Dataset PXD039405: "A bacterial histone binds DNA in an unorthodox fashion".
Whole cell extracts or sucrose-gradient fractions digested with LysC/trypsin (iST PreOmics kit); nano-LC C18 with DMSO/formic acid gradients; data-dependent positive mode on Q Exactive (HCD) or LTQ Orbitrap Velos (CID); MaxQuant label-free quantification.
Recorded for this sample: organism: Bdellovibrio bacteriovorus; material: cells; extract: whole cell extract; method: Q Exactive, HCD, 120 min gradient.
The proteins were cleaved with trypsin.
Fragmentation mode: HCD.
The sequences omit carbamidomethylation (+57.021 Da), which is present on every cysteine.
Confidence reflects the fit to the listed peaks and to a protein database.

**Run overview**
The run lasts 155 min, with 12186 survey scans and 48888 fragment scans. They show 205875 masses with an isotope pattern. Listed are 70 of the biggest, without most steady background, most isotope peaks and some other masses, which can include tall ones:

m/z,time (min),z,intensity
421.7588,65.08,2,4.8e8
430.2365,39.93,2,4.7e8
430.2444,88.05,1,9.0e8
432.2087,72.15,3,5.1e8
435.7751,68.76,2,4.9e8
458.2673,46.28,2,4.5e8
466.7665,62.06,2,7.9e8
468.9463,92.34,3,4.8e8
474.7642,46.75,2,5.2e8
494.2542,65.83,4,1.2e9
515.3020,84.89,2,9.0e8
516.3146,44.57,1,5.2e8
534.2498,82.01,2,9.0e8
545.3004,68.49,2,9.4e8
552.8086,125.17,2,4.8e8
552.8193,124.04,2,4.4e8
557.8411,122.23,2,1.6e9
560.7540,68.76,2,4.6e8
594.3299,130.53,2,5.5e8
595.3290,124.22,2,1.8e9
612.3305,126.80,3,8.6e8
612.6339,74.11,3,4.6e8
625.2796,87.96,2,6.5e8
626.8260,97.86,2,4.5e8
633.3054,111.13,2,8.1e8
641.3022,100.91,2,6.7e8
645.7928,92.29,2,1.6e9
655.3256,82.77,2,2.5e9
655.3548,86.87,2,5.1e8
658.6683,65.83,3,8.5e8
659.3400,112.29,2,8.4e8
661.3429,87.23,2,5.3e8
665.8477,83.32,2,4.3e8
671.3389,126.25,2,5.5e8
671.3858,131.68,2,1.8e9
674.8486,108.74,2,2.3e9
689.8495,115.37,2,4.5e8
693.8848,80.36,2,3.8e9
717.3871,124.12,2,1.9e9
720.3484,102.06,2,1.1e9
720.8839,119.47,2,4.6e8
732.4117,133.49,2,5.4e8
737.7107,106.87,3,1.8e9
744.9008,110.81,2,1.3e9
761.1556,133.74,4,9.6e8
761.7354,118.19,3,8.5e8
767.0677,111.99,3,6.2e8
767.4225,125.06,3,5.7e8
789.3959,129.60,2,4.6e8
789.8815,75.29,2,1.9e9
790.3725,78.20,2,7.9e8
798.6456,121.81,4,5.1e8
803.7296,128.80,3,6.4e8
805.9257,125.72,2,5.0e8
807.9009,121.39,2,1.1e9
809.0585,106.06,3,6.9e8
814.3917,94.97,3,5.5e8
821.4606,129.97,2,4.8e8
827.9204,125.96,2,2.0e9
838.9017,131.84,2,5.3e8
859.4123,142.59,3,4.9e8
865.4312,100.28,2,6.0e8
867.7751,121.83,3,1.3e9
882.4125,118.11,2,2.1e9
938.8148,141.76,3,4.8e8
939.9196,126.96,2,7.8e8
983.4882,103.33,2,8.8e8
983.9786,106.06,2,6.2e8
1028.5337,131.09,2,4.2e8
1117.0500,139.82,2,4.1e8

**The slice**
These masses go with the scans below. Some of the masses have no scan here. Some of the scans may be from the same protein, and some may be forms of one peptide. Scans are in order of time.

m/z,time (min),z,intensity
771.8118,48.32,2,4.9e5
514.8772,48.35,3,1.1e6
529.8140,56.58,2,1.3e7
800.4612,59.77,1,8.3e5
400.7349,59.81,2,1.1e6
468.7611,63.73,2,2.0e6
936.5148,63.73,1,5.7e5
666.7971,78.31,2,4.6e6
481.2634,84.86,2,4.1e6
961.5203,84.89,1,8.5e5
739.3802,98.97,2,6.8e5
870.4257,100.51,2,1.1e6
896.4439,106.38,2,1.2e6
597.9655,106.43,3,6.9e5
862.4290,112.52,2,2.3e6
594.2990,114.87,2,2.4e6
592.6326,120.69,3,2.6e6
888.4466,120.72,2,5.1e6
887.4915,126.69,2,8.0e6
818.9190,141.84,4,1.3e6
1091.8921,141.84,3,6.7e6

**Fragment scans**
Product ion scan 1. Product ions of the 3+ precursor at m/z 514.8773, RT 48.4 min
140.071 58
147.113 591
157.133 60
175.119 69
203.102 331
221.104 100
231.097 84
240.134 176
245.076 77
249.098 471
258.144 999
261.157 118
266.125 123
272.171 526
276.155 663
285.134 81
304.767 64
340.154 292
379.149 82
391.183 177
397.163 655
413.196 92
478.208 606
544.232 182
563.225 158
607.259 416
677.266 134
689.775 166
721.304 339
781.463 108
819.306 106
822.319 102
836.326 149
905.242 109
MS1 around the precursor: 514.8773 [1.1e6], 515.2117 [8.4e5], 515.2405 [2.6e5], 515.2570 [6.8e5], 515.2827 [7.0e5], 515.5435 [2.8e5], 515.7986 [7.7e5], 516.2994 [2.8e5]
Suggested sequence: MQHFYDNESDEK, 99%
Ions assigned: {"147.113": "y1", "231.097": "y4-NH3++", "245.076": "int DE", "258.144": "y2-H2O", "266.125": "int QH", "276.155": "y2", "285.134": "int HF", "379.149": "b3-H2O", "391.183": "y3", "397.163": "b3", "478.208": "y4", "544.232": "b4", "563.225": "int HFYD", "607.259": "y5", "721.304": "y6", "819.306": "y7-NH3", "822.319": "b6", "836.326": "y7"}

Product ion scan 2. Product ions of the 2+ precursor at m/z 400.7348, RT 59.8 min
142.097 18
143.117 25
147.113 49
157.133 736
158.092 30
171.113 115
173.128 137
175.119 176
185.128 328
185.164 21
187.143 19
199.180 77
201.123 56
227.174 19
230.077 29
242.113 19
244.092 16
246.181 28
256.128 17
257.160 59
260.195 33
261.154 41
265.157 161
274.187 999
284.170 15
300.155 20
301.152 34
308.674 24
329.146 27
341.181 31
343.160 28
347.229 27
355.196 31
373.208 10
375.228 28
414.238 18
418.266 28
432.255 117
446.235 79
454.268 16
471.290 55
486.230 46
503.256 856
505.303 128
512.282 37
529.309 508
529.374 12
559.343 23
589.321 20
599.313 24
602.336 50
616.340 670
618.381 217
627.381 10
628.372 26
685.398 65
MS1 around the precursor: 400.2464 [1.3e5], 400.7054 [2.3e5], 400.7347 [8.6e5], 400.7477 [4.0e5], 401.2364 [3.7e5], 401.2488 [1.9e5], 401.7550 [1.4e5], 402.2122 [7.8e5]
Suggested sequence: ALIGGDVR, 99%
Ions assigned: {"143.117": "int IG-CO", "157.133": "a2", "158.092": "y1-NH3", "171.113": "int IG", "175.119": "y1", "185.128": "b2", "199.180": "int LI-CO", "227.174": "int LI", "230.077": "int GGD", "257.160": "y2-NH3", "274.187": "y2", "308.674": "y6++", "329.146": "int GGDV", "343.160": "int IGGD", "446.235": "y4", "486.230": "y5-NH3", "503.256": "y5", "599.313": "y6-NH3", "616.340": "y6"}

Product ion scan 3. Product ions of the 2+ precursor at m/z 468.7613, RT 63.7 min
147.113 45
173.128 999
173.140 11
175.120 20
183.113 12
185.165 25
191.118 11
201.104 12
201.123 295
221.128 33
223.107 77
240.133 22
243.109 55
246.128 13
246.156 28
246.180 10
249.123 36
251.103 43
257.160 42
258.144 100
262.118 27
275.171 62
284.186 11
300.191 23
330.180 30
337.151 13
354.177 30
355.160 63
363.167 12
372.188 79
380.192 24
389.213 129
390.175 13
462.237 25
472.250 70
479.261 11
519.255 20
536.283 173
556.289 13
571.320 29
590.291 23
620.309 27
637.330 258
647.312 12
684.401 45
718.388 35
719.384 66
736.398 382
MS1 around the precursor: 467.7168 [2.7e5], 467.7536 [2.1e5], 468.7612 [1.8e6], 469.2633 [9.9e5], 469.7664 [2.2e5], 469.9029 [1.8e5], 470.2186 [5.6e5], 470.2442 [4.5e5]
Suggested sequence: SIVTFNQK, 99%
Ions assigned: {"147.113": "y1", "173.128": "a2", "183.113": "b2-H2O", "201.123": "b2", "221.128": "int TF-CO", "243.109": "int NQ", "249.123": "int TF", "257.160": "y2-H2O", "258.144": "y2-NH3", "262.118": "int FN", "275.171": "y2", "300.191": "b3", "363.167": "int TFN", "372.188": "y3-NH3", "389.213": "y3", "390.175": "int FNQ", "462.237": "int VTFN", "519.255": "y4-NH3", "536.283": "y4", "620.309": "y5-NH3", "637.330": "y5", "718.388": "y6-H2O", "736.398": "y6"}

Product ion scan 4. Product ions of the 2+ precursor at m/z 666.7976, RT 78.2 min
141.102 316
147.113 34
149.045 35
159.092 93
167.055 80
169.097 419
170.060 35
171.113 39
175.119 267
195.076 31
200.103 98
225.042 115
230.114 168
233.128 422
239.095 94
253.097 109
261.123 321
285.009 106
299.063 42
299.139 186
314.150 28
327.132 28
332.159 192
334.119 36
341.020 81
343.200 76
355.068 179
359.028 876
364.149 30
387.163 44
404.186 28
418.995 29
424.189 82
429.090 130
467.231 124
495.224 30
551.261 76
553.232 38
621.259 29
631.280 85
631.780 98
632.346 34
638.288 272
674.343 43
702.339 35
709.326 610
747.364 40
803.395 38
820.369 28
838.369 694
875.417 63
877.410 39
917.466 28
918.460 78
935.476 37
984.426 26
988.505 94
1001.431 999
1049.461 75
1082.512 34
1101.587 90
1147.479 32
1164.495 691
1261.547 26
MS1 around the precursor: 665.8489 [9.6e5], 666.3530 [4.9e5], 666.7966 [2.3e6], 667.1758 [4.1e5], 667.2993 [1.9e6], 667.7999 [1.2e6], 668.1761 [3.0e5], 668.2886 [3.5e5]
Suggested sequence: APYYEASFNDR, 99%
Ions assigned: {"141.102": "a2", "169.097": "b2", "175.119": "y1", "233.128": "int PY-CO", "261.123": "int PY", "299.139": "int YY-CO", "314.150": "b3-H2O", "327.132": "int YY", "332.159": "b3", "364.149": "int YEA", "387.163": "y3-NH3", "404.186": "y3", "424.189": "int PYY", "467.231": "a4", "495.224": "b4", "551.261": "y4", "553.232": "int PYYE", "621.259": "y5-NH3", "631.280": "y10++", "631.780": "y10++ iso1", "638.288": "y5", "709.326": "y6", "838.369": "y7", "1001.431": "y8", "1147.479": "y9-NH3", "1164.495": "y9", "1261.547": "y10"}

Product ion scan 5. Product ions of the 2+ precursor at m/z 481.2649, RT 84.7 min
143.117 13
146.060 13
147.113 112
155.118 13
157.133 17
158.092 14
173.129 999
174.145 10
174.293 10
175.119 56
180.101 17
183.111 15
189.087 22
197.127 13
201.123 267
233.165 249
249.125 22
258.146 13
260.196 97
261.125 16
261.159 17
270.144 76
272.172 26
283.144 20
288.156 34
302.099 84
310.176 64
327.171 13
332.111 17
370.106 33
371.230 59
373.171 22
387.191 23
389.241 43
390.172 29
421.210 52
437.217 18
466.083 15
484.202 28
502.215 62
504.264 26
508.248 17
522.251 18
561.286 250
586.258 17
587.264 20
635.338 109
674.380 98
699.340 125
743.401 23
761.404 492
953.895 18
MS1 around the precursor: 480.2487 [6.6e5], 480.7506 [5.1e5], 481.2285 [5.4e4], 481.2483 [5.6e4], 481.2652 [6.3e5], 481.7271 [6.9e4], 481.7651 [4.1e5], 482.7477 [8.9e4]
Suggested sequence: SLSLGDELK, 99%
Ions assigned: {"147.113": "y1", "173.129": "a2", "183.111": "b2-H2O", "201.123": "b2", "258.146": "int SLG", "260.196": "y2", "270.144": "b3-H2O", "288.156": "b3", "302.099": "int GDE", "371.230": "y3-H2O", "373.171": "int SLGD", "389.241": "y3", "504.264": "y4", "561.286": "y5", "674.380": "y6", "743.401": "y7-H2O", "761.404": "y7"}

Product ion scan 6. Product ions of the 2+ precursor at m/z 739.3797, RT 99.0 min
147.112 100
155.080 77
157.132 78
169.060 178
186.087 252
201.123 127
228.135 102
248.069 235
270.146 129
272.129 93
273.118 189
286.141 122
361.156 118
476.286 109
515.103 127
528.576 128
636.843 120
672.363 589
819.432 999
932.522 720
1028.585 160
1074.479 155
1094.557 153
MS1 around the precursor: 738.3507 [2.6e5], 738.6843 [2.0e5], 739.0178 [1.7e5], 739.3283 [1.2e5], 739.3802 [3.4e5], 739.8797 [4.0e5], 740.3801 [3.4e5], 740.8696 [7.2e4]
Suggested sequence: GQSCIIFGNGPSLK, 90%
Ions assigned: {"147.112": "y1", "155.080": "int GP", "169.060": "b2-NH3", "186.087": "b2", "201.123": "int SL", "248.069": "int SC", "273.118": "b3", "672.363": "y7", "819.432": "y8", "932.522": "y9", "1028.585": "y10-NH3"}

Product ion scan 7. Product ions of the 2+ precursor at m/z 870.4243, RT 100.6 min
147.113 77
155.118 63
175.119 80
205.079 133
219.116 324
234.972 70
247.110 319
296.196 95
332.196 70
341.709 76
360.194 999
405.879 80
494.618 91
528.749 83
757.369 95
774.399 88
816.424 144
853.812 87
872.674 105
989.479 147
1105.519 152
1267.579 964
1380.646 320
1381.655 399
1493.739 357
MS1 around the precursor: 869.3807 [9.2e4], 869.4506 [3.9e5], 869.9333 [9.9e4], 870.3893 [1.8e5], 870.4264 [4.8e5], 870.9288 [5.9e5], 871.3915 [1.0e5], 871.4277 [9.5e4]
Suggested sequence: M[Oxidation]VLIYDTNSPAVNMR, 90%
Ions assigned: {"175.119": "y1", "219.116": "a2", "247.110": "b2", "296.196": "b3-CH4SO", "332.196": "a3", "360.194": "b3", "757.369": "y7-NH3", "774.399": "y7", "989.479": "y9", "1267.579": "y11", "1380.646": "y12", "1381.655": "y12 iso1", "1493.739": "y13"}

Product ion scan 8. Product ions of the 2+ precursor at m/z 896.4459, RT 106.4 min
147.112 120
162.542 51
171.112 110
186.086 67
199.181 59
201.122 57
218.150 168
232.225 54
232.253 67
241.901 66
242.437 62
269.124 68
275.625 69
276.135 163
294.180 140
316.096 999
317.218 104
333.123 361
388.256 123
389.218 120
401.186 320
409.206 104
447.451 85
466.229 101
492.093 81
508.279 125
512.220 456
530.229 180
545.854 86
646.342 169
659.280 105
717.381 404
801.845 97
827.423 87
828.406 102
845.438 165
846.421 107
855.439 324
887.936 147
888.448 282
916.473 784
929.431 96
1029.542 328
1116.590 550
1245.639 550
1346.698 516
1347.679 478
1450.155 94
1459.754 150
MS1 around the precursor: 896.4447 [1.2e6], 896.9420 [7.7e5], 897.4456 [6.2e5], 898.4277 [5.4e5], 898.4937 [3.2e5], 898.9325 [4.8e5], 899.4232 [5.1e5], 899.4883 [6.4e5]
Suggested sequence: QGM[Oxidation]ITESLAQAEEAVAK, 99%
Ions assigned: {"147.112": "y1", "171.112": "int AV", "186.086": "b2", "201.122": "y2-NH3", "218.150": "y2", "269.124": "b3-CH4SO", "316.096": "b3-NH3", "317.218": "y3", "333.123": "b3", "388.256": "y4", "530.229": "b5-NH3", "646.342": "y6", "717.381": "y7", "827.423": "y8-H2O", "828.406": "y8-NH3", "845.438": "y8", "887.936": "prec-NH3++", "916.473": "y9", "929.431": "b9-H2O", "1116.590": "y11", "1245.639": "y12", "1459.754": "y14"}

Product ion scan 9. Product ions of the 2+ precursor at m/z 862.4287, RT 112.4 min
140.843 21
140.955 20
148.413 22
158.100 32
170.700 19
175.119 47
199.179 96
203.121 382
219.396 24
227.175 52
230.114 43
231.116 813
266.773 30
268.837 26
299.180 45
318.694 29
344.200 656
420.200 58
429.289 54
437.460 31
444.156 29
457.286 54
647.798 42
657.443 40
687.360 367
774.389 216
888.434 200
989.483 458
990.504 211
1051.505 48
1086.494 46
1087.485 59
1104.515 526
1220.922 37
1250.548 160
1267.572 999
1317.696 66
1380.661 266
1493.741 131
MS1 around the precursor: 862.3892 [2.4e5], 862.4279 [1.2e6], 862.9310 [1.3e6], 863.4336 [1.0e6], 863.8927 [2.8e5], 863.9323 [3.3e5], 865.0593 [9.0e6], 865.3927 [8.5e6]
Compared with scan 7, the neutral mass is about 15.99 Da lighter. Shared peaks include that scan's y1, y7, y9, y11, y12 and y13. Shifted by that mass: scan 7's b2 to 231.116, b3 to 344.200.
Suggested sequence: MVLIYDTNSPAVNMR, 99%
Ions assigned: {"175.119": "y1", "199.179": "int LI-CO", "203.121": "a2", "227.175": "int LI", "231.116": "b2", "344.200": "b3", "420.200": "y3", "429.289": "a4", "457.286": "b4", "687.360": "y6", "774.389": "y7", "888.434": "y8", "989.483": "y9", "1086.494": "y10-H2O", "1087.485": "y10-NH3", "1104.515": "y10", "1250.548": "y11-NH3", "1267.572": "y11", "1380.661": "y12", "1493.741": "y13"}

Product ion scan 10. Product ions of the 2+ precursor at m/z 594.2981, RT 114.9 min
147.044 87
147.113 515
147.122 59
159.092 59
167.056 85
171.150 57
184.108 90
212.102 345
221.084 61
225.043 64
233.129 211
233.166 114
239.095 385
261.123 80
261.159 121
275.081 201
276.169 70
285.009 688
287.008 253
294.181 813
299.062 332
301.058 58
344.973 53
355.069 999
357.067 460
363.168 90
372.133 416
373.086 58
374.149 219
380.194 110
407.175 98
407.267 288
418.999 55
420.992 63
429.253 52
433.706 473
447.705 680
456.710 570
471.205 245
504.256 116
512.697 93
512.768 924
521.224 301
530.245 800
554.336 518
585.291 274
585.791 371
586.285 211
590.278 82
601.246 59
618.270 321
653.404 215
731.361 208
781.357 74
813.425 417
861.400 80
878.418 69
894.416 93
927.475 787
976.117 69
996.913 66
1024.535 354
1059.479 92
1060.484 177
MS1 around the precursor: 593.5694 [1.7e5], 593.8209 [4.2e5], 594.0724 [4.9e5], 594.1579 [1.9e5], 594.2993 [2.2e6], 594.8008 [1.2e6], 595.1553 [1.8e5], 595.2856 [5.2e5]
Suggested sequence: YPNCVFLFK, 99%
Ions assigned: {"147.113": "y1", "233.129": "a2", "261.123": "b2", "276.169": "y2-H2O", "294.181": "y2", "372.133": "int PNC", "374.149": "int NCV", "407.175": "int CVF", "407.267": "y3", "471.205": "int PNCV", "504.256": "y8-NH3++", "512.768": "y8++", "554.336": "y4", "585.291": "prec-H2O++", "585.791": "prec-NH3++", "618.270": "int PNCVF", "653.404": "y5", "813.425": "y6", "894.416": "b7", "927.475": "y7", "1024.535": "y8"}

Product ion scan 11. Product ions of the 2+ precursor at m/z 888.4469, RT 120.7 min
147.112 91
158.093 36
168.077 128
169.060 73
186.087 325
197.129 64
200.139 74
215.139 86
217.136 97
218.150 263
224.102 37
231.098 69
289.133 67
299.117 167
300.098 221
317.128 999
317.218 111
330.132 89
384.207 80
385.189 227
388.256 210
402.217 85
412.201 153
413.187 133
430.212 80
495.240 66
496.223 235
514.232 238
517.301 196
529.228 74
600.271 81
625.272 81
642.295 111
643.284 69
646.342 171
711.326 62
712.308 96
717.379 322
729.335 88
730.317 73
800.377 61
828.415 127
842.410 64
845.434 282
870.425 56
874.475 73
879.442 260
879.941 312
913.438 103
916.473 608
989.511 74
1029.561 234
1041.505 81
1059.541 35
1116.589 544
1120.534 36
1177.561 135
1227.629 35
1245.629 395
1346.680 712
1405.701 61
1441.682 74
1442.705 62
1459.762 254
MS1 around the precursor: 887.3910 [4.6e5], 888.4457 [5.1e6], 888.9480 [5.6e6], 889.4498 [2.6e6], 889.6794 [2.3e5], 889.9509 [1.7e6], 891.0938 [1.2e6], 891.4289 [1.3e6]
Against scan 8, the neutral mass is about 16.00 Da lighter. The peaks in common include scan 8's y4, y6, y7, y8, y9, y11, y12 and y14. Shifted by that mass: that scan's b3 to 317.128.
Suggested sequence: QGMITESLAQAEEAVAK, 99%
Ions assigned: {"147.112": "y1", "158.093": "a2", "168.077": "b2-H2O", "169.060": "b2-NH3", "186.087": "b2", "197.129": "int IT-H2O", "200.139": "y2-H2O", "215.139": "int IT", "218.150": "y2", "231.098": "int TE", "289.133": "a3", "299.117": "b3-H2O", "300.098": "b3-NH3", "317.128": "b3", "317.218": "y3", "330.132": "int AEE", "388.256": "y4", "402.217": "a4", "412.201": "b4-H2O", "413.187": "b4-NH3", "430.212": "b4", "514.232": "b5-NH3", "517.301": "y5", "642.295": "b6-H2O", "646.342": "y6", "717.379": "y7", "828.415": "y8-NH3", "842.410": "b8-H2O", "845.434": "y8", "879.442": "prec-H2O++", "879.941": "prec-NH3++", "913.438": "b9-H2O", "916.473": "y9", "1029.561": "y10", "1041.505": "b10-H2O", "1116.589": "y11", "1227.629": "y12-H2O", "1245.629": "y12", "1346.680": "y13", "1459.762": "y14"}

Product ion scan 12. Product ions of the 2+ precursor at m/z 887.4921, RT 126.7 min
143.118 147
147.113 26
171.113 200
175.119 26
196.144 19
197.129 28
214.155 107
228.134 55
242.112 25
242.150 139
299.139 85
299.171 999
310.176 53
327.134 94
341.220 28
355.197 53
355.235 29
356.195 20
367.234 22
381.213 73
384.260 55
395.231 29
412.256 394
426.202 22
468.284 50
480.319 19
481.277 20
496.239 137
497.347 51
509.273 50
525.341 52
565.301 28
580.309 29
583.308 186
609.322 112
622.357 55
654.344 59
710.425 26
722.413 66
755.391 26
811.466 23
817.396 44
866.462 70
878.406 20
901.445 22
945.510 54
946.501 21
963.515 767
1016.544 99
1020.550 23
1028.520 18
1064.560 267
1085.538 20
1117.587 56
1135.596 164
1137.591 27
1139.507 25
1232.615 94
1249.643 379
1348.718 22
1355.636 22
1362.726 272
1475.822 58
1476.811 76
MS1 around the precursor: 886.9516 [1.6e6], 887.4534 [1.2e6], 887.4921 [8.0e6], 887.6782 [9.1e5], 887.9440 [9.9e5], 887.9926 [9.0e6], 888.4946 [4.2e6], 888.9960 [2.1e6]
Suggested sequence: GIQIINATPGSLLDAYK, 99%
Ions assigned: {"143.118": "a2", "147.113": "y1", "171.113": "b2", "214.155": "int IQ-CO", "228.134": "int IN", "242.112": "int PGS", "242.150": "int IQ", "299.171": "b3", "310.176": "y2", "341.220": "int IIN", "355.197": "int PGSL", "355.235": "int IQI", "381.213": "y3", "384.260": "a4", "395.231": "b4-NH3", "412.256": "b4", "468.284": "int PGSLL", "496.239": "y4", "497.347": "a5", "525.341": "b5", "583.308": "int PGSLLD", "609.322": "y5", "622.357": "b6-NH3", "710.425": "b7", "722.413": "y6", "811.466": "b8", "866.462": "y8", "945.510": "y9-H2O", "963.515": "y9", "1064.560": "y10", "1117.587": "y11-H2O", "1135.596": "y11", "1232.615": "y12-NH3", "1249.643": "y12", "1362.726": "y13", "1475.822": "y14"}

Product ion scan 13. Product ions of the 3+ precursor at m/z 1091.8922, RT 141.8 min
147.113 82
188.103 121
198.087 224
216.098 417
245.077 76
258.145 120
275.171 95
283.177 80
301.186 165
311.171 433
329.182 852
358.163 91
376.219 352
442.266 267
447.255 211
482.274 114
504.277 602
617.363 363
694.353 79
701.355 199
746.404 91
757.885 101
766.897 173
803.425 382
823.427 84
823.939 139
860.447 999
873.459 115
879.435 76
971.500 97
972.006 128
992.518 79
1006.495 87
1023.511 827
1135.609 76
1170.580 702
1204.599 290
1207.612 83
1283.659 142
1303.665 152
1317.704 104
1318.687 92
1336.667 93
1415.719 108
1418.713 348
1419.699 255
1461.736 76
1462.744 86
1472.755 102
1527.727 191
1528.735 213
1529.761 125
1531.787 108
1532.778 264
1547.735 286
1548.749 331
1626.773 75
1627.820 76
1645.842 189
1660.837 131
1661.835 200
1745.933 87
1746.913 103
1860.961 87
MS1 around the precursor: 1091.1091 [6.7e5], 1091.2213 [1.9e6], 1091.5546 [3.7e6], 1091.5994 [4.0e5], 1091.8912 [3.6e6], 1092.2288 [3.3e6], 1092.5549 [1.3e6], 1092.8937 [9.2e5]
Suggested sequence: NTILPDIRPDYYALVDELFYGGEIGATQK isolated at M+2, 99%
Ions assigned: {"147.113": "y1", "188.103": "a2", "198.087": "b2-H2O", "216.098": "b2", "245.077": "int DE", "258.145": "y2-NH3", "275.171": "y2", "301.186": "a3", "311.171": "b3-H2O", "329.182": "b3", "358.163": "int DEL", "376.219": "y3", "442.266": "b4", "447.255": "y4", "482.274": "int PDIR", "504.277": "y5", "617.363": "y6", "694.353": "int PDIRPD", "746.404": "y7", "757.885": "b13-H2O++", "766.897": "b13++", "803.425": "y8", "823.427": "b14++", "860.447": "y9", "1023.511": "y10", "1135.609": "b10", "1170.580": "y11", "1283.659": "y12", "1461.736": "b12", "1462.744": "b12 iso1", "1527.727": "y14", "1528.735": "y14 iso1", "1532.778": "b13"}

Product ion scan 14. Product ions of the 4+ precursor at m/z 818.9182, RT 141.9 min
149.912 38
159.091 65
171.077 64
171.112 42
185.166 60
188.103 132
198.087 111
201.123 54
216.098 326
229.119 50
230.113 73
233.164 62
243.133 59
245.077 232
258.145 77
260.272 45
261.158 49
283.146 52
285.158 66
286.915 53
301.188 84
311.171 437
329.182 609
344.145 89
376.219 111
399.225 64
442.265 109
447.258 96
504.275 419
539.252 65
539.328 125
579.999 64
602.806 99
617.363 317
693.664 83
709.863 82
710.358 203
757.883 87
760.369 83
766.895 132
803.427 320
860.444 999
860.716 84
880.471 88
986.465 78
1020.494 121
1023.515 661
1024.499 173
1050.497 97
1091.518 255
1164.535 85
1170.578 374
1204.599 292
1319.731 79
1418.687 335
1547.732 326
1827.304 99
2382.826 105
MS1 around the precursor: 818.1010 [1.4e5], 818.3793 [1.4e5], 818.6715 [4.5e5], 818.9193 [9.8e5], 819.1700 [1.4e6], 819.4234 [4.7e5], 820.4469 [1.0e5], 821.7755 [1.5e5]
Suggested sequence: NTILPDIRPDYYALVDELFYGGEIGATQK isolated at M+1, 90%
Ions assigned: {"171.112": "int IG", "188.103": "a2", "198.087": "b2-H2O", "201.123": "int DI-CO", "216.098": "b2", "229.119": "int DI", "230.113": "int TQ", "233.164": "int LF-CO", "243.133": "int EL", "245.077": "int DE", "258.145": "y2-NH3", "261.158": "int LF", "301.188": "a3", "311.171": "b3-H2O", "329.182": "b3", "344.145": "int VDE", "376.219": "y3", "399.225": "int ALVD", "442.265": "b4", "447.258": "y4", "504.275": "y5", "539.328": "b5", "617.363": "y6", "757.883": "b13-H2O++", "766.895": "b13++", "803.427": "y8", "860.444": "y9", "1023.515": "y10", "1170.578": "y11"}

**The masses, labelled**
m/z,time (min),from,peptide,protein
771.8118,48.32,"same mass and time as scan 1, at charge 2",MQHFYDNESDEK,6-hydroxymethylpterin diphosphokinase MptE-like domain-containing protein (Q6MMF6)
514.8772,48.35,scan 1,MQHFYDNESDEK,6-hydroxymethylpterin diphosphokinase MptE-like domain-containing protein (Q6MMF6)
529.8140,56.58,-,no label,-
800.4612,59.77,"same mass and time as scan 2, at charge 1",ALIGGDVR,6-hydroxymethylpterin diphosphokinase MptE-like domain-containing protein (Q6MMF6)
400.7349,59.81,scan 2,ALIGGDVR,6-hydroxymethylpterin diphosphokinase MptE-like domain-containing protein (Q6MMF6)
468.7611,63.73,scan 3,SIVTFNQK,6-hydroxymethylpterin diphosphokinase MptE-like domain-containing protein (Q6MMF6)
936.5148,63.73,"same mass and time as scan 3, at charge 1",SIVTFNQK,6-hydroxymethylpterin diphosphokinase MptE-like domain-containing protein (Q6MMF6)
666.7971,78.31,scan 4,APYYEASFNDR,Uncharacterized protein (Q6MR73)
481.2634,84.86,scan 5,SLSLGDELK,6-hydroxymethylpterin diphosphokinase MptE-like domain-containing protein (Q6MMF6)
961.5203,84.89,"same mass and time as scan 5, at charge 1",SLSLGDELK,6-hydroxymethylpterin diphosphokinase MptE-like domain-containing protein (Q6MMF6)
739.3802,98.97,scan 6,GQSCIIFGNGPSLK,6-hydroxymethylpterin diphosphokinase MptE-like domain-containing protein (Q6MMF6)
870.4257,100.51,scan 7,M[Oxidation]VLIYDTNSPAVNMR,Uncharacterized protein (Q6MR73)
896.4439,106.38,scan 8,QGM[Oxidation]ITESLAQAEEAVAK,Uncharacterized protein (Q6MR73)
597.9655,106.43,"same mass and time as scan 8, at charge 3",QGM[Oxidation]ITESLAQAEEAVAK,Uncharacterized protein (Q6MR73)
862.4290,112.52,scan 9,MVLIYDTNSPAVNMR,Uncharacterized protein (Q6MR73)
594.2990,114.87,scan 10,YPNCVFLFK,6-hydroxymethylpterin diphosphokinase MptE-like domain-containing protein (Q6MMF6)
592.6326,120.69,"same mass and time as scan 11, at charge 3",QGMITESLAQAEEAVAK,Uncharacterized protein (Q6MR73)
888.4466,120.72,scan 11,QGMITESLAQAEEAVAK,Uncharacterized protein (Q6MR73)
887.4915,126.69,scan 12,GIQIINATPGSLLDAYK,6-hydroxymethylpterin diphosphokinase MptE-like domain-containing protein (Q6MMF6)
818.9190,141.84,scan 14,NTILPDIRPDYYALVDELFYGGEIGATQK isolated at M+1,6-hydroxymethylpterin diphosphokinase MptE-like domain-containing protein (Q6MMF6)
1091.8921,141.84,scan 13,NTILPDIRPDYYALVDELFYGGEIGATQK isolated at M+2,6-hydroxymethylpterin diphosphokinase MptE-like domain-containing protein (Q6MMF6)

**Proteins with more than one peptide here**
- Scans 1, 2, 3, 5, 6, 10, 12, 13 and 14: 8 peptides of 6-hydroxymethylpterin diphosphokinase MptE-like domain-containing protein (Bd1677, Q6MMF6). These scans cover residues 47-60, 81-109, 114-122, 141-156, 200-220 and 240-256 of its 261 residues.
- Scans 4, 7, 8, 9 and 11: 3 peptides of Uncharacterized protein (Bd0225, Q6MR73). These scans cover residues 32-42, 98-112 and 120-136 of its 627 residues.